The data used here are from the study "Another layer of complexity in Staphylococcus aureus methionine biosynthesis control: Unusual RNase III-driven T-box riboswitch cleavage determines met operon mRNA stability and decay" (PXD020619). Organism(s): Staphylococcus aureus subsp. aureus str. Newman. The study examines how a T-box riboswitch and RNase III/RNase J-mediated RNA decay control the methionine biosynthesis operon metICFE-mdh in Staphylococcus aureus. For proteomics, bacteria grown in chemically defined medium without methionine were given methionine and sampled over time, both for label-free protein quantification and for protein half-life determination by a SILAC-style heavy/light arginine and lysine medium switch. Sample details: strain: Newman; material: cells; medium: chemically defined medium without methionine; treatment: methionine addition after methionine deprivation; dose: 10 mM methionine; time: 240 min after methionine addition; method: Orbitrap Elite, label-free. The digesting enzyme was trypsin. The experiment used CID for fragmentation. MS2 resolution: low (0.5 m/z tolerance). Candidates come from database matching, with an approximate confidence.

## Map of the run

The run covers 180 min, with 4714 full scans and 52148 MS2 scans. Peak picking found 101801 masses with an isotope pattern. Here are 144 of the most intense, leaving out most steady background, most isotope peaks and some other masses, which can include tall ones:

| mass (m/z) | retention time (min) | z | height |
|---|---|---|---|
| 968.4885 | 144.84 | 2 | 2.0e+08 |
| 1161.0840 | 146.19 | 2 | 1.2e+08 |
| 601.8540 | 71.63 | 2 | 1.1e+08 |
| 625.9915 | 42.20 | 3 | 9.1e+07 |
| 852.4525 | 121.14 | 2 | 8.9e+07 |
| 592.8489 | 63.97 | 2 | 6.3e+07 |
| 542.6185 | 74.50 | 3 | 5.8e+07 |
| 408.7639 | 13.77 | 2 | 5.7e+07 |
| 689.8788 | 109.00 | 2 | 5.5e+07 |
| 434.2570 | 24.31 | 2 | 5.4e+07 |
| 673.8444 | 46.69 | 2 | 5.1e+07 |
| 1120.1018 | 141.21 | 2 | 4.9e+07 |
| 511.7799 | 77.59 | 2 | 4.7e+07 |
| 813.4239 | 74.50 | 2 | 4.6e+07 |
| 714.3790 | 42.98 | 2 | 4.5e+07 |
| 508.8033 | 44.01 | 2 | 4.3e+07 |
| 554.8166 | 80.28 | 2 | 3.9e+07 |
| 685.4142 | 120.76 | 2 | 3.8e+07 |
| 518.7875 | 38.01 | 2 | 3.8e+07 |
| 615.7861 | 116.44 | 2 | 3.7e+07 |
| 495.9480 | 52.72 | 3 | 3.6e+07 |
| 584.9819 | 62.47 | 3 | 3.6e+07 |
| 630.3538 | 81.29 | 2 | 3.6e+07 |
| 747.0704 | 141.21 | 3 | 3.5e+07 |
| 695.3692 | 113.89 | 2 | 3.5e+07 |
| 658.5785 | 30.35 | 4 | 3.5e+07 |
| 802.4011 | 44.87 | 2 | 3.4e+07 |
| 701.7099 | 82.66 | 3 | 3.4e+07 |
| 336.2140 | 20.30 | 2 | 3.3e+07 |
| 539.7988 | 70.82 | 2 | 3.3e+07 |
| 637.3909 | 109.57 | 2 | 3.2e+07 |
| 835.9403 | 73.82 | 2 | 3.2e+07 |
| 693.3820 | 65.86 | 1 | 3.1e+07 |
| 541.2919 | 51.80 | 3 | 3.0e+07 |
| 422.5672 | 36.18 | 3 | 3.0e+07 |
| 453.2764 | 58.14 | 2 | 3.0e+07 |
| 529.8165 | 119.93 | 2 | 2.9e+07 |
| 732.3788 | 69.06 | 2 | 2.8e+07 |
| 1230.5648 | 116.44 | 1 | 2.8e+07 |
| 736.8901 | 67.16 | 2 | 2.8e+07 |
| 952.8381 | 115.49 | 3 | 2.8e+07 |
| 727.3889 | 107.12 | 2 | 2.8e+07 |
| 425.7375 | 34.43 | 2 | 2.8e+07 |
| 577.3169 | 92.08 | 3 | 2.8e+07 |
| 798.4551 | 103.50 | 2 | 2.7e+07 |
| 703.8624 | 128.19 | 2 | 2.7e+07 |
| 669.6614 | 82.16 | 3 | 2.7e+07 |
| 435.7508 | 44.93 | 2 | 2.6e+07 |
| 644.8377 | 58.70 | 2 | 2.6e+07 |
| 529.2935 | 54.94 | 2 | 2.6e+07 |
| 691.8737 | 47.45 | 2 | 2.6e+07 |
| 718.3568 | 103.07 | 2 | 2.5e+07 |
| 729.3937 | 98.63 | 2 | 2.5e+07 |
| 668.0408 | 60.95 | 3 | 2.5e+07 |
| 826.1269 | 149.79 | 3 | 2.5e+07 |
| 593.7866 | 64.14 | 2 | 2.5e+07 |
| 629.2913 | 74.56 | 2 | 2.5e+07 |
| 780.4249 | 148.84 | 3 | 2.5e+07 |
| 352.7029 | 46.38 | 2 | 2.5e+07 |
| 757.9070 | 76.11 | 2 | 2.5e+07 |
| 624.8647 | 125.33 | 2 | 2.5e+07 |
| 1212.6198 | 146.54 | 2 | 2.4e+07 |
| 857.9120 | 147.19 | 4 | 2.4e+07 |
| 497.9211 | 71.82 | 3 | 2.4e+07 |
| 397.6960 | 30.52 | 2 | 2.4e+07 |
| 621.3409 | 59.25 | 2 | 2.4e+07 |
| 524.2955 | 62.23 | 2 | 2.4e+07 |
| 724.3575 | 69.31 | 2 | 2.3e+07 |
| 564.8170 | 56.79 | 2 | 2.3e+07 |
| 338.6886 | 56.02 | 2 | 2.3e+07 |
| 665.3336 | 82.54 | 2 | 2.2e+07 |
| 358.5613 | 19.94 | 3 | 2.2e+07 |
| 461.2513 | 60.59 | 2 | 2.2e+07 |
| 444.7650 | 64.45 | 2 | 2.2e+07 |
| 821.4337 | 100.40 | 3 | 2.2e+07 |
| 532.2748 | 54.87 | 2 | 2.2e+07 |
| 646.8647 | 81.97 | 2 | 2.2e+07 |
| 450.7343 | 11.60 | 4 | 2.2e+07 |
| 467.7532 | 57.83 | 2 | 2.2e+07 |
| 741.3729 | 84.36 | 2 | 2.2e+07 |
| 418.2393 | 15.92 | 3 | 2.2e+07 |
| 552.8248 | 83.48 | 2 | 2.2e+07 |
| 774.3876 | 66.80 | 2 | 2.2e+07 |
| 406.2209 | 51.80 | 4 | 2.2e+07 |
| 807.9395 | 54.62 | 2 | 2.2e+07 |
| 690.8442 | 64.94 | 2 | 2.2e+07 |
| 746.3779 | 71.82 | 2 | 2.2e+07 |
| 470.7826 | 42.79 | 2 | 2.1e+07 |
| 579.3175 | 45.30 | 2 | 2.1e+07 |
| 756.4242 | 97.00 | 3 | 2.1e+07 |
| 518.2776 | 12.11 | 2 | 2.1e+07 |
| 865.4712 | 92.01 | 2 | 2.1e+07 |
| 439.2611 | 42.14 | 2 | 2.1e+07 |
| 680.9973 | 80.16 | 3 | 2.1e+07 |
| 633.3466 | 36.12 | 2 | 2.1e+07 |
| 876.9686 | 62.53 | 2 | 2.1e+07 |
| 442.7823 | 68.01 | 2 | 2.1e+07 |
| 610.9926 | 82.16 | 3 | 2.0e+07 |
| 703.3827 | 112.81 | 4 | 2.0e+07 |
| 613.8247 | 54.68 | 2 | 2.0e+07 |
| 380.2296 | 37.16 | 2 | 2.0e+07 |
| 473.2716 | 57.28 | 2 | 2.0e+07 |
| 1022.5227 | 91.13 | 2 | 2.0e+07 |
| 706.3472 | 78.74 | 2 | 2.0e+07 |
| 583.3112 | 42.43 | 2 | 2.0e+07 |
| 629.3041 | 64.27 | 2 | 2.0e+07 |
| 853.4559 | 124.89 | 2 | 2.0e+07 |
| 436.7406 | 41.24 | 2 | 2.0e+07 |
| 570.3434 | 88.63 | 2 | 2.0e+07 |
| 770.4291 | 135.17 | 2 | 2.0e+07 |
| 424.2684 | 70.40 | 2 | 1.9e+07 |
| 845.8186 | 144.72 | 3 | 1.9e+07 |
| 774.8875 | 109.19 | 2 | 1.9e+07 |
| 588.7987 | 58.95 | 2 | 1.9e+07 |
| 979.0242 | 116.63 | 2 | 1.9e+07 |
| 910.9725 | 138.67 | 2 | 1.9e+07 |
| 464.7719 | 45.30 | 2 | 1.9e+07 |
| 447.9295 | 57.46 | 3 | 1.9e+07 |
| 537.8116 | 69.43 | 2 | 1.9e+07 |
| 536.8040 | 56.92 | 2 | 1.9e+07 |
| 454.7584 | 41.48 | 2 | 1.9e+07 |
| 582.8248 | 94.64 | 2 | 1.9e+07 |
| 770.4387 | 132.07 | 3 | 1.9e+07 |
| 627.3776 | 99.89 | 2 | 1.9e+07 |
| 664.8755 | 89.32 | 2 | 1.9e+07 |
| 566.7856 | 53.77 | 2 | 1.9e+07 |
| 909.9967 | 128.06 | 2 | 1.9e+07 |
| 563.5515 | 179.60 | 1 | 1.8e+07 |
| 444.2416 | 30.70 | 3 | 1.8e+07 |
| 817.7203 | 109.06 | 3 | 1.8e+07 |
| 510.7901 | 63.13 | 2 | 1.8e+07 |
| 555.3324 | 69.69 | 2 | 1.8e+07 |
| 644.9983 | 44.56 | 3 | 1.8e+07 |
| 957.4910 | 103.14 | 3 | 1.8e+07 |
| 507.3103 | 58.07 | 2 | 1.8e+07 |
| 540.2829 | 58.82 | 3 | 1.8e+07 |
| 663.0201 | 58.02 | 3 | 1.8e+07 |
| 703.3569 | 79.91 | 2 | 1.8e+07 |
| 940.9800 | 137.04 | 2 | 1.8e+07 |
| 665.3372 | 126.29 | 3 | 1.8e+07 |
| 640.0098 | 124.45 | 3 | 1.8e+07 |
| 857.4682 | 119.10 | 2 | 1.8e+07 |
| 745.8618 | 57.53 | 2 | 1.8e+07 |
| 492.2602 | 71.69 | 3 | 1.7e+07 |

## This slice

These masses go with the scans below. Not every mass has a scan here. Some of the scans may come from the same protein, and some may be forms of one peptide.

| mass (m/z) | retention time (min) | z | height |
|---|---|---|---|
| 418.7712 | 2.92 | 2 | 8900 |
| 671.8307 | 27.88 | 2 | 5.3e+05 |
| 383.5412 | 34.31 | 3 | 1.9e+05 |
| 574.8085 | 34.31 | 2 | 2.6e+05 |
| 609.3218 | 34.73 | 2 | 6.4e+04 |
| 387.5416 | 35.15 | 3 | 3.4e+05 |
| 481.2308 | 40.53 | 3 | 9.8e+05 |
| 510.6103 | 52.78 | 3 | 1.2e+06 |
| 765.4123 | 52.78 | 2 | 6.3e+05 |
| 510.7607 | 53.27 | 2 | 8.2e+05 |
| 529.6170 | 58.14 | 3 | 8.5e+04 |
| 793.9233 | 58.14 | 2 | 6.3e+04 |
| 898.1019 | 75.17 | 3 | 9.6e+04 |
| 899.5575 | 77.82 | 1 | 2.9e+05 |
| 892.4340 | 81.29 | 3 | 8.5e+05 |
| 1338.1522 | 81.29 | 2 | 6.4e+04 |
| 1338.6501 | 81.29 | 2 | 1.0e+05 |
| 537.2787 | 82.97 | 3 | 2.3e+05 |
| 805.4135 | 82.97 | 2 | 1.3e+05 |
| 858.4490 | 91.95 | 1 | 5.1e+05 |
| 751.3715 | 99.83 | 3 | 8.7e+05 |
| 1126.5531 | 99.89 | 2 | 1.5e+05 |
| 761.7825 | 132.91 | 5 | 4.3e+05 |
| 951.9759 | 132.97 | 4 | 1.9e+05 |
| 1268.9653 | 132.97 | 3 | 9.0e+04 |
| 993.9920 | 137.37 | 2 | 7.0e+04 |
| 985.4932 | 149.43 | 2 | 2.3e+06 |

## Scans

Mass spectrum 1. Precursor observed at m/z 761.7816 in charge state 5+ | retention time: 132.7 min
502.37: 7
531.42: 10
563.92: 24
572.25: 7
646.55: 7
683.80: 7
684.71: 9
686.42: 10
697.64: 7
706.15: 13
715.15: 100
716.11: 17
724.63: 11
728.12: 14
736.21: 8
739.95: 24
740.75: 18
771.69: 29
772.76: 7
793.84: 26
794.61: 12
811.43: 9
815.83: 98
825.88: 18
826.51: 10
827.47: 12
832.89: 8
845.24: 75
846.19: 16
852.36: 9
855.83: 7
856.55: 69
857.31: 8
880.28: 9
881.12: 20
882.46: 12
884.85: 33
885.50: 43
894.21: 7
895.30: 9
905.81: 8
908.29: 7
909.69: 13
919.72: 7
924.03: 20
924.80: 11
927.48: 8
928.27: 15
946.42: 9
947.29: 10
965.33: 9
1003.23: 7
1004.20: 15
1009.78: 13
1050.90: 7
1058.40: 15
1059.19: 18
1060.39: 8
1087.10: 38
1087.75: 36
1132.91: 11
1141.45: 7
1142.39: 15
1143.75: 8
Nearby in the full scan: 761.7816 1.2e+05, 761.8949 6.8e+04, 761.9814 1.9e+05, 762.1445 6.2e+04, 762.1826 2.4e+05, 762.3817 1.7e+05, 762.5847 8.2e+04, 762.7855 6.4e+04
Peak annotations:
531.42	y5
646.55	y6
686.42	y12(2+)
715.15	y13(2+)
845.24	y15(2+)
895.30	b8-NH3
908.29	y8
928.27	b17(2+)
965.33	y26(3+)
1009.78	b18(2+)
1059.19	b19(2+)
1087.10	y29(3+)
1132.91	b20(2+)
1141.45	y30(3+)
1142.39	y10
Best candidate: LGVNYSYDDATLLKDADYVFLGTKPHDFDALATR
Reliability: fairly confident
From: Pyrroline-5-carboxylate reductase (proC, Q99TZ0)

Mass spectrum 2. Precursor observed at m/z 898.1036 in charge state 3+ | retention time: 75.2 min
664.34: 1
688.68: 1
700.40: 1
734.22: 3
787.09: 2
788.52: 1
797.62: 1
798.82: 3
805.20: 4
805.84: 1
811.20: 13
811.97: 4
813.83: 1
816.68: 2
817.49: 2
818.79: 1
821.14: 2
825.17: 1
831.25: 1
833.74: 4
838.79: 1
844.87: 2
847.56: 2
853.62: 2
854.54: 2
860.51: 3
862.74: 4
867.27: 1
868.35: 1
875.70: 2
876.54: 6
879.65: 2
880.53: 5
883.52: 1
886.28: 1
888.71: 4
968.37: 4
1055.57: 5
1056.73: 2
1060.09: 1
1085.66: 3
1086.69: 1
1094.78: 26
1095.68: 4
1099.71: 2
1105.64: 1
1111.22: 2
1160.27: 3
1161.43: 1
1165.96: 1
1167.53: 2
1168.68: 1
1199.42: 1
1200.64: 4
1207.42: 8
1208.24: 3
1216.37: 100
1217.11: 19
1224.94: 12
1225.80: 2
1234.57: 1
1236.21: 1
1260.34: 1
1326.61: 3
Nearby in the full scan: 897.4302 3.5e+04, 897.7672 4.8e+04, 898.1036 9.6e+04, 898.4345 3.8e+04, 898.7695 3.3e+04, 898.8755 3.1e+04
Peak annotations:
734.22	y6
811.20	y23(3+)
1055.57	y9
1056.73	y9 iso1
1216.37	y23(2+)
1224.94	b23(2+)
1326.61	y12
Best candidate: IM[Oxidation]PNTNAQVGHSVTGISFSNNFDPK with an M+1 precursor
Reliability: confident
From: Pyrroline-5-carboxylate reductase (proC, Q99TZ0)

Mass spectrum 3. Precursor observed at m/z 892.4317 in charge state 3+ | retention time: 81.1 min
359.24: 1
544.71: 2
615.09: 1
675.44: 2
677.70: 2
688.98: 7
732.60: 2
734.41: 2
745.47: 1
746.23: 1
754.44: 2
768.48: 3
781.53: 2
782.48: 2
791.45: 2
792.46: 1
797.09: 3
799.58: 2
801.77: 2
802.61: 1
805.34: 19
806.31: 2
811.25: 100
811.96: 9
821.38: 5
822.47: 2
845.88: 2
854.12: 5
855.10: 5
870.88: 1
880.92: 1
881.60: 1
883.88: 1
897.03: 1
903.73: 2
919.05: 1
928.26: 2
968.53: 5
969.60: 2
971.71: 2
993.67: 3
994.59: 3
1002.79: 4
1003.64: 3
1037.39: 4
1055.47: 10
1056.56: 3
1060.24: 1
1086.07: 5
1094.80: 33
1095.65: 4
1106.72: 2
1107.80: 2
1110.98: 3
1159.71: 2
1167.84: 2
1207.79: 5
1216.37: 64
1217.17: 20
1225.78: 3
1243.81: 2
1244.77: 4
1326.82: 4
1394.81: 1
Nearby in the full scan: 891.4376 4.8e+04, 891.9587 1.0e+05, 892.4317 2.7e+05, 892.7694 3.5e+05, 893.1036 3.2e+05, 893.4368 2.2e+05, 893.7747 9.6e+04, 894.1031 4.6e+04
Peak annotations:
675.44	b13(2+)
805.34	y23-H2O(3+)
811.25	b16(2+) or y23(3+)
821.38	y7
822.47	y7 iso1
854.12	y16(2+)
903.73	y17(2+)
928.26	b18(2+)
968.53	y8
1055.47	y9
1056.56	y9 iso1
1167.84	y22(2+)
1216.37	y23(2+)
1225.78	y11
1326.82	y12
Best candidate: IMPNTNAQVGHSVTGISFSNNFDPK
Reliability: confident
From: Pyrroline-5-carboxylate reductase (proC, Q99TZ0)

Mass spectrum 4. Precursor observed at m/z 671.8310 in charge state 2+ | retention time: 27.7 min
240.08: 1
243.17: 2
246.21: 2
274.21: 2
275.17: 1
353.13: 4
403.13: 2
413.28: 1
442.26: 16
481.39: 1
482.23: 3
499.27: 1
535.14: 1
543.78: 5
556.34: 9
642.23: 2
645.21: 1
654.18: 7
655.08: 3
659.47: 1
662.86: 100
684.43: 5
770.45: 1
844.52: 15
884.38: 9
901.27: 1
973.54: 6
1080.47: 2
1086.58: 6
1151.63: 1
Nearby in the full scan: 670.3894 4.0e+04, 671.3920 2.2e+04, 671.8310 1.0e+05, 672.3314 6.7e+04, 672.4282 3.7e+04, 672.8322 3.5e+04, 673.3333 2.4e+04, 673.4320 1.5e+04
Peak annotations:
246.21	y2
353.13	b3-NH3
442.26	y4
482.23	b4-NH3
499.27	b4
543.78	y9(2+)
556.34	y5
662.86	p-H2O(2+)
684.43	y6
844.52	y7
884.38	b7-NH3
973.54	y8
1086.58	y9
Best candidate: QQLEC[Carbamidomethyl]QNPVAR
Reliability: confident
From: Pyrroline-5-carboxylate reductase (proC, Q99TZ0)

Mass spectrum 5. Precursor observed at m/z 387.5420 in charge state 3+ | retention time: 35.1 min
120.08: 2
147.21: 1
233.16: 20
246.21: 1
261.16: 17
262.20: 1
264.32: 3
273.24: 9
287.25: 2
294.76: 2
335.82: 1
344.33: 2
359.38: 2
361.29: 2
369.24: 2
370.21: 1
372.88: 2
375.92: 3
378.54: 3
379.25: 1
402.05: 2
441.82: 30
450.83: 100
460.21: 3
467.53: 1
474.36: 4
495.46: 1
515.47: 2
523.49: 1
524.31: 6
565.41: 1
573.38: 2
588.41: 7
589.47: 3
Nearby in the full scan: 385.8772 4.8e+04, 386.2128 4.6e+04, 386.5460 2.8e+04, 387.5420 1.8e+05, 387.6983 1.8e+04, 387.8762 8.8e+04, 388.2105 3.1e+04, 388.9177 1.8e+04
Peak annotations:
287.25	b5(2+)
359.38	y3
460.21	b4
474.36	y4
573.38	b5
588.41	y5
589.47	y5 iso1
Best candidate: SKDEINDLVK
Reliability: confident
From: Pyrroline-5-carboxylate reductase (proC, Q99TZ0)

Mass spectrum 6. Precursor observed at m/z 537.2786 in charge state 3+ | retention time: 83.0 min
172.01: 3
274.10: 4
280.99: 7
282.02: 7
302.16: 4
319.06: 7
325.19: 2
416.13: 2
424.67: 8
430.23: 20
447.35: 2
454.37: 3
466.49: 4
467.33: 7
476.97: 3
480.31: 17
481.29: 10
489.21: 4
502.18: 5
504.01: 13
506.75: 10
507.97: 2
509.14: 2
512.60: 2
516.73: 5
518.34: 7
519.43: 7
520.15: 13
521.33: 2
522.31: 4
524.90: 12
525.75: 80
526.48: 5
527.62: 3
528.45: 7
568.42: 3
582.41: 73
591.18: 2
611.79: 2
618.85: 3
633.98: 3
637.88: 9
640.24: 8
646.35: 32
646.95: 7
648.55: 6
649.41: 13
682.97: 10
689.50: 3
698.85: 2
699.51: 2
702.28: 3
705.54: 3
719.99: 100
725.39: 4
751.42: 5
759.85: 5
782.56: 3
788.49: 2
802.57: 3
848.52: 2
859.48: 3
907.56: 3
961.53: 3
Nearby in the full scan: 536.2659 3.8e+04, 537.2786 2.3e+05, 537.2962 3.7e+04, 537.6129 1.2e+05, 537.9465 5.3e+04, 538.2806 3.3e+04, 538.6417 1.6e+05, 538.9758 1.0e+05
Peak annotations:
172.01	b2
319.06	b3
430.23	b4-NH3
480.31	y8-H2O(2+) or y12(3+)
524.90	y9(2+)
582.41	y10(2+)
646.35	y11(2+)
719.99	y12(2+)
848.52	y7
Best candidate: GNFQDAEAFELLKK
Reliability: fairly confident

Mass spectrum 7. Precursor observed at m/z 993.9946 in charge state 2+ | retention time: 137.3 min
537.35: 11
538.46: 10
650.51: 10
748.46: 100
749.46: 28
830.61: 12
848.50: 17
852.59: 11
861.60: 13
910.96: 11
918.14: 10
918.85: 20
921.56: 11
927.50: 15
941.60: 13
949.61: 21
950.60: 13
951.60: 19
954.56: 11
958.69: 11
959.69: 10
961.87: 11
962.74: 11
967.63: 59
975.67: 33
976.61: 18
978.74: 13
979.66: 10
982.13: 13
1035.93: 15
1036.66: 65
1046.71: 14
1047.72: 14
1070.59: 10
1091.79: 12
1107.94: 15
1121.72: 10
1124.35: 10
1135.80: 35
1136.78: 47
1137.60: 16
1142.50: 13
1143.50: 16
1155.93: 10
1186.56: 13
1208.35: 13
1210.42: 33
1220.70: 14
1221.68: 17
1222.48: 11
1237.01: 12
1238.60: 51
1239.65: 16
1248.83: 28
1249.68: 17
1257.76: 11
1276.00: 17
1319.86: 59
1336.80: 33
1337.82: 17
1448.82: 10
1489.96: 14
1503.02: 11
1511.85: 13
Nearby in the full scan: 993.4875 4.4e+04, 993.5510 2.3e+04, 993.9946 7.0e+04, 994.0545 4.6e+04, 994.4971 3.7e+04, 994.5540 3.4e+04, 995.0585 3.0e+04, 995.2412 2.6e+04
Peak annotations:
537.35	b4
748.46	y6
749.46	y6 iso1
861.60	y7
1136.78	y10
1137.60	y10 iso1
1220.70	b11-H2O
1221.68	b11-NH3
1238.60	b11
1239.65	b11 iso1
1336.80	y12
1337.82	y12 iso1
1448.82	b13
Best candidate: DNC[Carbamidomethyl]FISIM[Oxidation]AGIPIDYIK with an M+1 precursor
Reliability: confident
From: Pyrroline-5-carboxylate reductase (proC, Q99TZ0)

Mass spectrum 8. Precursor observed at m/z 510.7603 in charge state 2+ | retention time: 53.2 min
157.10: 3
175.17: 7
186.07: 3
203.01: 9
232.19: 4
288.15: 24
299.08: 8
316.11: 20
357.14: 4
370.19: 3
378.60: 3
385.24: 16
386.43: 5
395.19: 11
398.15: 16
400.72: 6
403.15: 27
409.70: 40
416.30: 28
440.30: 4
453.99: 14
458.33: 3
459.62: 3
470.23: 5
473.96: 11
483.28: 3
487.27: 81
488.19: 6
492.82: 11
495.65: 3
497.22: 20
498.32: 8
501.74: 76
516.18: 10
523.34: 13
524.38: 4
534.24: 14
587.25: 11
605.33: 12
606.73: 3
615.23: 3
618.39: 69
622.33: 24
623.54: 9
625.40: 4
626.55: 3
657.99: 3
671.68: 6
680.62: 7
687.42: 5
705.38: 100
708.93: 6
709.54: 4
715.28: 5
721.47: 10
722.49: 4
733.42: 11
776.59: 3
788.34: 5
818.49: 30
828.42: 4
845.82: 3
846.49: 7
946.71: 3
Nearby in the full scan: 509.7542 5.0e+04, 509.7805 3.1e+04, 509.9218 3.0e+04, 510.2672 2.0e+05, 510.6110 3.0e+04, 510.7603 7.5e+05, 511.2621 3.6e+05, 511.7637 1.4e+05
Peak annotations:
157.10	y1-H2O
203.01	b2
288.15	a3 or y2
316.11	b3
385.24	b4-H2O
386.43	b4-H2O iso1
403.15	b4
409.70	y7(2+)
416.30	y3
470.23	y4-NH3
487.27	y4
488.19	y4 iso1
501.74	p-H2O(2+)
516.18	b5-H2O
534.24	b5
587.25	b6-H2O
605.33	b6
618.39	y5
687.42	y6-H2O
705.38	y6
715.28	b7-H2O
733.42	b7
818.49	y7
828.42	b8-H2O
846.49	b8
Best candidate: SDLSMAQLR
Reliability: confident
From: Pyrroline-5-carboxylate reductase (proC, Q99TZ0)

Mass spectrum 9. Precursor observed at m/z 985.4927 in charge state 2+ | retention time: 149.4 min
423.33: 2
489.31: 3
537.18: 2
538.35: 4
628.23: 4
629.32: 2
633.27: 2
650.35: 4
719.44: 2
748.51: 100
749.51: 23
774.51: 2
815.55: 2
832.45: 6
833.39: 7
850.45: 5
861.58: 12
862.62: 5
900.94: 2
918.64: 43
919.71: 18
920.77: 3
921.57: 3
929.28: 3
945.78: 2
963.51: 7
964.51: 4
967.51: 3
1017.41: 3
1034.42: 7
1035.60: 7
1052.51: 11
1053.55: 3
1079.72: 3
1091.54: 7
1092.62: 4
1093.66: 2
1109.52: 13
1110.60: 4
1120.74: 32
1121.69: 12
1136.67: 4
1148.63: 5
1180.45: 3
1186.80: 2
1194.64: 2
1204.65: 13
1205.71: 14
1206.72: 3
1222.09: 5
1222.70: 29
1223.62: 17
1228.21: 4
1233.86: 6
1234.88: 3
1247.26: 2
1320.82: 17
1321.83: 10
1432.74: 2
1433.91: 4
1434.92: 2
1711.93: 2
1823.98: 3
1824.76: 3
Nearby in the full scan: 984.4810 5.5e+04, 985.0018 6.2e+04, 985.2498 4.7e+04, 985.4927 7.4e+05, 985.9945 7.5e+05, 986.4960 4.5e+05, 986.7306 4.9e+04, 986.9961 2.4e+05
Peak annotations:
423.33	y3
537.18	b4
538.35	y4
633.27	b5-NH3
650.35	b5
719.44	b6-H2O
748.51	y6
749.51	y6 iso1
832.45	b7-H2O
833.39	b7-NH3
850.45	b7
861.58	y7
862.62	y7 iso1
918.64	y8
919.71	y8 iso1
963.51	b8-H2O
1035.60	b9-NH3
1052.51	b9
1053.55	b9 iso1
1091.54	b10-H2O
1109.52	b10
1110.60	b10 iso1
1120.74	y10
1121.69	y10 iso1
1194.64	a11
1204.65	b11-H2O
1205.71	b11-NH3
1206.72	b11-NH3 iso1
1222.70	b11
1223.62	b11 iso1
1233.86	y11
1234.88	y11 iso1
1320.82	y12
1321.83	y12 iso1
1432.74	b13
1433.91	y13
1434.92	y13 iso1
1823.98	b16
Best candidate: DNC[Carbamidomethyl]FISIMAGIPIDYIK
Reliability: confident
From: Pyrroline-5-carboxylate reductase (proC, Q99TZ0)

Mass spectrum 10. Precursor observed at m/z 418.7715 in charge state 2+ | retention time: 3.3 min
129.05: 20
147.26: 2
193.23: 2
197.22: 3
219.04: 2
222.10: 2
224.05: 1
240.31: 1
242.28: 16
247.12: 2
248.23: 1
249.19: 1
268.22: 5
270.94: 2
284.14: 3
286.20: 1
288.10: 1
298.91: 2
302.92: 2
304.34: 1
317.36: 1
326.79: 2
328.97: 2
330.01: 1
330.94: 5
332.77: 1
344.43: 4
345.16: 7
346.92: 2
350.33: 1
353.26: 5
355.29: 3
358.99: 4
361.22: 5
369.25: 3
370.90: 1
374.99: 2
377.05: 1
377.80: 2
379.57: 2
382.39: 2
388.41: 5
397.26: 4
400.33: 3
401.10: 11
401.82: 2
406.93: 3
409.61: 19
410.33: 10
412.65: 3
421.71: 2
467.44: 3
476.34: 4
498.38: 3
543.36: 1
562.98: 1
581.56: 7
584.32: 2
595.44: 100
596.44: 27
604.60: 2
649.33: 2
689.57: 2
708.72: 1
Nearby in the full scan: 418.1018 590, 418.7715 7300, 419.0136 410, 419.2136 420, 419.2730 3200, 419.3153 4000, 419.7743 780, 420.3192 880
Peak annotations:
129.05	y1-H2O
242.28	b2
361.22	y3
409.61	p-H2O(2+)
476.34	b4
498.38	y4
595.44	y5
596.44	y5 iso1
Best candidate: IKPHITK
Reliability: fairly confident
From: Pyrroline-5-carboxylate reductase (proC, Q99TZ0)

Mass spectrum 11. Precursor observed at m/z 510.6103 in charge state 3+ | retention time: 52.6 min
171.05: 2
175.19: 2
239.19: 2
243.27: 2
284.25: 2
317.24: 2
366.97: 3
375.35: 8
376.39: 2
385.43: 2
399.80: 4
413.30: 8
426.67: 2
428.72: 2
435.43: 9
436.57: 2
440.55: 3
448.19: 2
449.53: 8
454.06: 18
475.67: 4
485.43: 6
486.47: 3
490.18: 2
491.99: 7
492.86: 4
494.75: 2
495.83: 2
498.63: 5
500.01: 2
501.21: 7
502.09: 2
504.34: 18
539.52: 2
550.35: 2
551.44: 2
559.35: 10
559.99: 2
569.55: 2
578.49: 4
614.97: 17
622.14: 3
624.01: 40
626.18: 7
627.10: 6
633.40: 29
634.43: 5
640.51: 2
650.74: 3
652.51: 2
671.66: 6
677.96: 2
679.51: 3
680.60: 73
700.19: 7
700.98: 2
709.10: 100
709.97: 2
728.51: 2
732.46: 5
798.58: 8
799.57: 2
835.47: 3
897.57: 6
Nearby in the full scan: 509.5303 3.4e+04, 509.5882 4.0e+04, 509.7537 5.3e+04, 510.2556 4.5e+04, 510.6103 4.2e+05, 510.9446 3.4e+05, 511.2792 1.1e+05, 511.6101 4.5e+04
Peak annotations:
284.25	b3
375.35	y3
376.39	y3 iso1
399.80	b7(2+)
413.30	b4
454.06	y11(3+)
504.34	y4
559.35	y9(2+)
578.49	b10(2+)
614.97	y10-H2O(2+)
624.01	y10(2+)
633.40	y5
634.43	y5 iso1
680.60	y11(2+)
709.10	y12(2+)
732.46	y6
798.58	b7
799.57	b7 iso1
897.57	b8
Best candidate: LGLEKEQVEESIR
Reliability: confident
From: Pyrroline-5-carboxylate reductase (proC, Q99TZ0)

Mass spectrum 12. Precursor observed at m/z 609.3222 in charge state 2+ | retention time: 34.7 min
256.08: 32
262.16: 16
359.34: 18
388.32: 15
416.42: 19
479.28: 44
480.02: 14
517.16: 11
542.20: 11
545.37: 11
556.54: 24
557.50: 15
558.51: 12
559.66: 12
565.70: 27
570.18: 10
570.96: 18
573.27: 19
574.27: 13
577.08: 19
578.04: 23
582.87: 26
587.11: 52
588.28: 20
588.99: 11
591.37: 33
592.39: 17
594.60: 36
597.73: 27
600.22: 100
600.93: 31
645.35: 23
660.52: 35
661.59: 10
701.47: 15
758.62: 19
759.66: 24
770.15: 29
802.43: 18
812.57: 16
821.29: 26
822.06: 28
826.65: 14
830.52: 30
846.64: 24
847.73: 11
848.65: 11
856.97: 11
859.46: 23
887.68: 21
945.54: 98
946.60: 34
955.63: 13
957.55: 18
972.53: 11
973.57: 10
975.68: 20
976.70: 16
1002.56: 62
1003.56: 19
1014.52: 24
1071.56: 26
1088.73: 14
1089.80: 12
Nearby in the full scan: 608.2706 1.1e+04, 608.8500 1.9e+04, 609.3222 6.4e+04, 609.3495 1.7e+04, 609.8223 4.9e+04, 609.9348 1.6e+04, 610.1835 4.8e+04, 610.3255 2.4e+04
Peak annotations:
256.08	b2-NH3
359.34	y3
388.32	b3
517.16	b4
600.22	p-H2O(2+)
701.47	y6
830.52	y7
859.46	b7
945.54	y8
946.60	y8 iso1
972.53	b8
1071.56	b9
Best candidate: SK[Carbamidomethyl]DEINDLVK
Reliability: tentative
Not ruled out: [Carbamidomethyl]-SKDEINDLVK - doubtful; SKD[Carbamidomethyl]EINDLVK - doubtful
The site of the modification is ambiguous.
From: Pyrroline-5-carboxylate reductase (proC, Q99TZ0), if the peptide is right

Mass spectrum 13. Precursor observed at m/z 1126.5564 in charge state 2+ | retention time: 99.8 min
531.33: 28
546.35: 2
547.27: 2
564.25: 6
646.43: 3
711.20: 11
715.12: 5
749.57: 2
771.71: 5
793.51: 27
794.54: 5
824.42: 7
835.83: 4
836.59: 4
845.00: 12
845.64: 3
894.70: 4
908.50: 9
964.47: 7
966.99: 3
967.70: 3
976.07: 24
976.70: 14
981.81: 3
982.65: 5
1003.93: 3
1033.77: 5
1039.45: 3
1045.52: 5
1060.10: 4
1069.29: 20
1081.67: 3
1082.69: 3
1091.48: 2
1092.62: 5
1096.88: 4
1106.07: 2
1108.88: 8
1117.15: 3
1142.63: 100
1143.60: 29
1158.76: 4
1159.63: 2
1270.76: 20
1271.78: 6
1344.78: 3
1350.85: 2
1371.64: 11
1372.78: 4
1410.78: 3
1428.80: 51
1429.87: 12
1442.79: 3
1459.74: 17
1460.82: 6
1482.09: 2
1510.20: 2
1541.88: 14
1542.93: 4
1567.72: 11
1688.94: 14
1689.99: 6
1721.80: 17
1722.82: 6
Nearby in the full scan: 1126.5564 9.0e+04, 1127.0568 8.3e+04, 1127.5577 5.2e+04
Compared with scan 1, the neutral mass is about 1552.77 Da lighter. The peaks in common include that scan's y5, y6, y8, y10 and y15(2+).
Peak annotations:
531.33	y5
546.35	b5-H2O
564.25	b5
646.43	y6
711.20	b6
793.51	y7
794.54	y7 iso1
824.42	b7
845.00	y15(2+)
894.70	y16(2+)
908.50	y8
964.47	b9-H2O
976.07	y17(2+)
982.65	b9
1033.77	y18(2+)
1045.52	y9
1069.29	y19(2+)
1082.69	a10
1092.62	b10-H2O
1142.63	y10
1143.60	y10 iso1
1270.76	y11
1271.78	y11 iso1
1344.78	b12
1371.64	y12
1372.78	y12 iso1
1410.78	y13-H2O
1428.80	y13
1429.87	y13 iso1
1442.79	b13-NH3
1459.74	b13
1460.82	b13 iso1
1541.88	y14
1542.93	y14 iso1
1688.94	y15
1689.99	y15 iso1
1721.80	b15
1722.82	b15 iso1
Best candidate: DADYVFLGTKPHDFDALATR
Reliability: confident
From: Pyrroline-5-carboxylate reductase (proC, Q99TZ0)

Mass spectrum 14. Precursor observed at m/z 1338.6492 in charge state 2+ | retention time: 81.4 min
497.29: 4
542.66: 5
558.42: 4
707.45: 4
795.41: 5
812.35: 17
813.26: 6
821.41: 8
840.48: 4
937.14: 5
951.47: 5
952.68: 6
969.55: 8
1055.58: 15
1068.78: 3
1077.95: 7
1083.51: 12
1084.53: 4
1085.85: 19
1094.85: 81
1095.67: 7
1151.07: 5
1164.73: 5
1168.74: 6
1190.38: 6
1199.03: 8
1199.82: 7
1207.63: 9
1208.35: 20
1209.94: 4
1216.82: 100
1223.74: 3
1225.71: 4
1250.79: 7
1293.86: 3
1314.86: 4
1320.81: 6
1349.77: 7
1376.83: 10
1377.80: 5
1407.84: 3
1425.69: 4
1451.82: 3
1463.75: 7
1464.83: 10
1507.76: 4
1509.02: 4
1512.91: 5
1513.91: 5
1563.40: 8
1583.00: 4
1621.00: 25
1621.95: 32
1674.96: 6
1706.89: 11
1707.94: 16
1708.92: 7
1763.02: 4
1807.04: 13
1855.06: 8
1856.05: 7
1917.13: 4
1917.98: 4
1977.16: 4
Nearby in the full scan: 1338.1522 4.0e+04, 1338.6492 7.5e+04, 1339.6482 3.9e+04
Peak annotations:
821.41	y7
952.68	b9-NH3
969.55	b9
1055.58	y9
1085.85	b21(2+)
1168.74	y10
1225.71	y11
1250.79	b12
1349.77	b13
1407.84	y13-H2O
1425.69	y13
1507.76	b15
1512.91	y14
1513.91	y14 iso1
1621.00	b16
1621.95	b16 iso1
1706.89	y16
1707.94	b17
1708.92	b17 iso1
1855.06	b18
1856.05	b18 iso1
Best candidate: IMPNTNAQVGHSVTGISFSNNFDPK with an M+1 precursor
Reliability: fairly confident
From: Pyrroline-5-carboxylate reductase (proC, Q99TZ0)

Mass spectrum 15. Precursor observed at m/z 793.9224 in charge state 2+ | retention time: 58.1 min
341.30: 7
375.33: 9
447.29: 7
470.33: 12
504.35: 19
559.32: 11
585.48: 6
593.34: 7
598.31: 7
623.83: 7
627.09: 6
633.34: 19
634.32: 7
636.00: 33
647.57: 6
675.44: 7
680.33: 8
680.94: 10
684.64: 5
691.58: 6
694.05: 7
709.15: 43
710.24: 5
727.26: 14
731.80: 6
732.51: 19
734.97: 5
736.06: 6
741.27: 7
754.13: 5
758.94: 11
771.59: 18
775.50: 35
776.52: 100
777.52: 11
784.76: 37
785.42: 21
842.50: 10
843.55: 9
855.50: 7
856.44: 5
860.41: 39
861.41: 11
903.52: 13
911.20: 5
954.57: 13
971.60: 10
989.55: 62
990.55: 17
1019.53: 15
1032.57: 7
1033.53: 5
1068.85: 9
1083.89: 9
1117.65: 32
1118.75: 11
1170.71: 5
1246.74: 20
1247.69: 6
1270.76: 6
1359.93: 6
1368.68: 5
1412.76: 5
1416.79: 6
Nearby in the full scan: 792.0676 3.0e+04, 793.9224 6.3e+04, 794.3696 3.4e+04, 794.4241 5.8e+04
Relative to scan 11, this peptide measures about 57.02 Da heavier. The peaks in common include that scan's y3, y4, y5, y6, y9(2+), y10(2+), y11(2+) and y12(2+). Shifted by that mass: scan 11's b3 to 341.30, b4 to 470.33, b7 to 855.50, b8 to 954.57.
Peak annotations:
341.30	b3
375.33	y3
470.33	b4
504.35	y4
559.32	y9(2+)
623.83	y10(2+)
633.34	y5
634.32	y5 iso1
680.33	y11(2+)
709.15	y12(2+)
732.51	y6
784.76	p-H2O(2+)
842.50	y7-H2O
855.50	b7
860.41	y7
861.41	y7 iso1
954.57	b8
971.60	y8-H2O
989.55	y8
990.55	y8 iso1
1117.65	y9
1118.75	y9 iso1
1246.74	y10
1247.69	y10 iso1
1412.76	b12
1416.79	y12
Best candidate: [Carbamidomethyl]-LGLEKEQVEESIR
Reliability: fairly confident
From: Pyrroline-5-carboxylate reductase (proC, Q99TZ0)

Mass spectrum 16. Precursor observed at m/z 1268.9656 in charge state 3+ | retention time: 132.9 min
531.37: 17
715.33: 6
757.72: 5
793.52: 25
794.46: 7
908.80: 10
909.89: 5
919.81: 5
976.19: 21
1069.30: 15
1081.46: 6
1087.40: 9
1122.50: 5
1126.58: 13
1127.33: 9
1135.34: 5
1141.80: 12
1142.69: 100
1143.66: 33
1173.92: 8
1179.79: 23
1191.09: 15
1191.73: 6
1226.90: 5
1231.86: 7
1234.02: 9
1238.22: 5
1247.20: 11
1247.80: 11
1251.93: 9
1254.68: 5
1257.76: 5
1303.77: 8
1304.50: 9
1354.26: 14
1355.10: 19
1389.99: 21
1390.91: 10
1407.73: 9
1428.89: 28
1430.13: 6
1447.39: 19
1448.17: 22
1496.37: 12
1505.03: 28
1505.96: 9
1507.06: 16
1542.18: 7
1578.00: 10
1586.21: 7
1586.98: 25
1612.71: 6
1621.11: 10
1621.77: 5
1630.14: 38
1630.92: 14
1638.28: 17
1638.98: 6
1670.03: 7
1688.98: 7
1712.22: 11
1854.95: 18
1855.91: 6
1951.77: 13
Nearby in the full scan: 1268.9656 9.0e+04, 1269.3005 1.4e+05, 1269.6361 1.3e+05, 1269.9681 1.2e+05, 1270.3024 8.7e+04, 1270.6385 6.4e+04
Compared with scan 13, the neutral mass is about 1552.78 Da heavier. The peaks in common include that scan's y5, y7, y10, y13, y15, y17(2+) and y19(2+).
Peak annotations:
531.37	y5
793.52	y7
794.46	y7 iso1
976.19	y17(2+)
1069.30	y19(2+)
1126.58	y20(2+)
1142.69	y10
1143.66	y10 iso1
1191.09	y21(2+)
1238.22	y22-H2O(2+)
1247.20	y22(2+)
1303.77	y23(2+)
1354.26	y24(2+)
1389.99	y25(2+)
1407.73	b13-H2O
1428.89	y13
1447.39	y26(2+)
1505.03	y27(2+)
1507.06	b27(2+)
1621.11	y29-H2O(2+)
1630.14	y29(2+)
1688.98	y15
1854.95	b17
1855.91	b17 iso1
Best candidate: LGVNYSYDDATLLKDADYVFLGTKPHDFDALATR
Reliability: confident
From: Pyrroline-5-carboxylate reductase (proC, Q99TZ0)

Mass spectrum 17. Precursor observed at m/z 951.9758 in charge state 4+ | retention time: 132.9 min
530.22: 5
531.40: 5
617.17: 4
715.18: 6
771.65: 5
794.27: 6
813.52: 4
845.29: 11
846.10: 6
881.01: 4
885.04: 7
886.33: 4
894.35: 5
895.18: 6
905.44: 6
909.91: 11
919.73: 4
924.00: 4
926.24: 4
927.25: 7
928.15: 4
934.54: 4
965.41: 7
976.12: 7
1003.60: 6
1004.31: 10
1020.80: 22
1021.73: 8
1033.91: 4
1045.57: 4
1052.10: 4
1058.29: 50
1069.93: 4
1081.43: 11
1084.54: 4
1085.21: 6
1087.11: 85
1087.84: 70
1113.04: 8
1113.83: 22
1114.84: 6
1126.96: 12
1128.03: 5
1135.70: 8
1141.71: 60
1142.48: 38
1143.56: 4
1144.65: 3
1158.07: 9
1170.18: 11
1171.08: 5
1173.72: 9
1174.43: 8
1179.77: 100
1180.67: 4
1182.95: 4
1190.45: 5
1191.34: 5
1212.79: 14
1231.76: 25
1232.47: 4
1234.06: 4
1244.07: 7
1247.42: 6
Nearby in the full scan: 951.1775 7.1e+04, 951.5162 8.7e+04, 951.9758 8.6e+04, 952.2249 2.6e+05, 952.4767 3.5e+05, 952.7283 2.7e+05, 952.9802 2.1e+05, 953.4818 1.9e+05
The same neutral mass as scan 16, at another charge and at about the same time. The peaks in common include scan 16's y5, y17(2+) and y20(2+).
Peak annotations:
531.40	y5
845.29	y15(2+)
976.12	y17(2+)
1045.57	y9
1081.43	b10-NH3
1087.11	y29(3+)
1126.96	y20(2+)
1141.71	y30(3+)
Best candidate: LGVNYSYDDATLLKDADYVFLGTKPHDFDALATR
Reliability: confident
From: Pyrroline-5-carboxylate reductase (proC, Q99TZ0)

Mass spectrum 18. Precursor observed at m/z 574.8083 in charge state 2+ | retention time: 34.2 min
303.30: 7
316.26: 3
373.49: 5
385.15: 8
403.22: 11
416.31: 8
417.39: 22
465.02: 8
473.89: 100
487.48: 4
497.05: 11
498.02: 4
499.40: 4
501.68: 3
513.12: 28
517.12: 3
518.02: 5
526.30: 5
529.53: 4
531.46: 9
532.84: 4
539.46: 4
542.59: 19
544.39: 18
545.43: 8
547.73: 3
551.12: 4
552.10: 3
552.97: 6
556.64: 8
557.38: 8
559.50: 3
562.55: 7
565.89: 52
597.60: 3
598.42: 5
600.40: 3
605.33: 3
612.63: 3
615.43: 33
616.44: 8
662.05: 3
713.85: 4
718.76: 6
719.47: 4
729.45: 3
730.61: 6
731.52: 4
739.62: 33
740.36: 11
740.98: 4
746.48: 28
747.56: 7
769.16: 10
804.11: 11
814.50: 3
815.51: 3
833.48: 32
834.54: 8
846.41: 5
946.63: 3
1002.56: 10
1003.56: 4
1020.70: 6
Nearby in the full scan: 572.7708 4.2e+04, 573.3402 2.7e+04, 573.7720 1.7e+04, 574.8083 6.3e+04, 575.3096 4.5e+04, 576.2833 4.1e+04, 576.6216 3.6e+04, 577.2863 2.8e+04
Compared with scan 8, this peptide measures about 128.10 Da heavier. The peaks in common include that scan's b3, b4, b6 and b8. Moved by the same mass: that scan's y3 to 544.39 (y4 here), y4 to 615.43 (y5 here), y5 to 746.48 (y6 here), y6 to 833.48 (y7 here), y7 to 946.63 (y8 here).
Peak annotations:
303.30	y2
316.26	b3
385.15	b4-H2O
403.22	b4
416.31	y3
417.39	y7(2+)
473.89	y8(2+)
531.46	y9(2+)
544.39	y4
545.43	y4 iso1
565.89	p-H2O(2+)
598.42	y5-NH3
605.33	b6
615.43	y5
616.44	y5 iso1
729.45	y6-NH3
746.48	y6
747.56	y6 iso1
815.51	y7-H2O
833.48	y7
834.54	y7 iso1
846.41	b8
946.63	y8
1002.56	b9
1003.56	b9 iso1
Best candidate: SDLSMAQLRK
Reliability: confident
From: Pyrroline-5-carboxylate reductase (proC, Q99TZ0)

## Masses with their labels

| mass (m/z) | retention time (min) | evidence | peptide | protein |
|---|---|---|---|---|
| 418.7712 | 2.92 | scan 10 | IKPHITK | proC |
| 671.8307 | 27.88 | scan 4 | QQLEC[Carbamidomethyl]QNPVAR | proC |
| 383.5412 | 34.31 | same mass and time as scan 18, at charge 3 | SDLSMAQLRK | proC |
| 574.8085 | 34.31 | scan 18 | SDLSMAQLRK | proC |
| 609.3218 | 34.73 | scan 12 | SK[Carbamidomethyl]DEINDLVK (only a guess) | proC, if the peptide is right |
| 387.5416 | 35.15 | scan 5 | SKDEINDLVK | proC |
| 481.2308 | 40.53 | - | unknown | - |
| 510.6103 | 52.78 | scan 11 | LGLEKEQVEESIR | proC |
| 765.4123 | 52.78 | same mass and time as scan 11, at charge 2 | LGLEKEQVEESIR | proC |
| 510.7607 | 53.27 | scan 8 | SDLSMAQLR | proC |
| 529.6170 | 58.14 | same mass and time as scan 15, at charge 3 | [Carbamidomethyl]-LGLEKEQVEESIR | proC |
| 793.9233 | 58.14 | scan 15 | [Carbamidomethyl]-LGLEKEQVEESIR | proC |
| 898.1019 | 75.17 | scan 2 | IM[Oxidation]PNTNAQVGHSVTGISFSNNFDPK with an M+1 precursor | proC |
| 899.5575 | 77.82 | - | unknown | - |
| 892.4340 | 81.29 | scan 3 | IMPNTNAQVGHSVTGISFSNNFDPK | proC |
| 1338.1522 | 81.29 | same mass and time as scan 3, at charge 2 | IMPNTNAQVGHSVTGISFSNNFDPK | proC |
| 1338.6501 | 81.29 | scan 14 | IMPNTNAQVGHSVTGISFSNNFDPK with an M+1 precursor | proC |
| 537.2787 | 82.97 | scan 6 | GNFQDAEAFELLKK | - |
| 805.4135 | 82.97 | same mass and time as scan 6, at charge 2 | GNFQDAEAFELLKK | - |
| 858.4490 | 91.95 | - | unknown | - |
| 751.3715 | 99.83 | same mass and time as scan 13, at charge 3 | DADYVFLGTKPHDFDALATR | proC |
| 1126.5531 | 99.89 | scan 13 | DADYVFLGTKPHDFDALATR | proC |
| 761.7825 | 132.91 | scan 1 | LGVNYSYDDATLLKDADYVFLGTKPHDFDALATR | proC |
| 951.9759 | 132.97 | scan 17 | LGVNYSYDDATLLKDADYVFLGTKPHDFDALATR | proC |
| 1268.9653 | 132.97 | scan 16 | LGVNYSYDDATLLKDADYVFLGTKPHDFDALATR | proC |
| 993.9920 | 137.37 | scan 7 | DNC[Carbamidomethyl]FISIM[Oxidation]AGIPIDYIK with an M+1 precursor | proC |
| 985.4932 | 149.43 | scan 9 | DNC[Carbamidomethyl]FISIMAGIPIDYIK | proC |

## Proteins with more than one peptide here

- Scans 1, 2, 3, 4, 5, 7, 8, 9, 10, 11, 13, 14, 15, 16, 17 and 18: 10 peptides of Pyrroline-5-carboxylate reductase (proC, Q99TZ0). These scans cover residues 48-151, 192-204 and 217-226 of its 271 residues. Scan 12 may belong here too.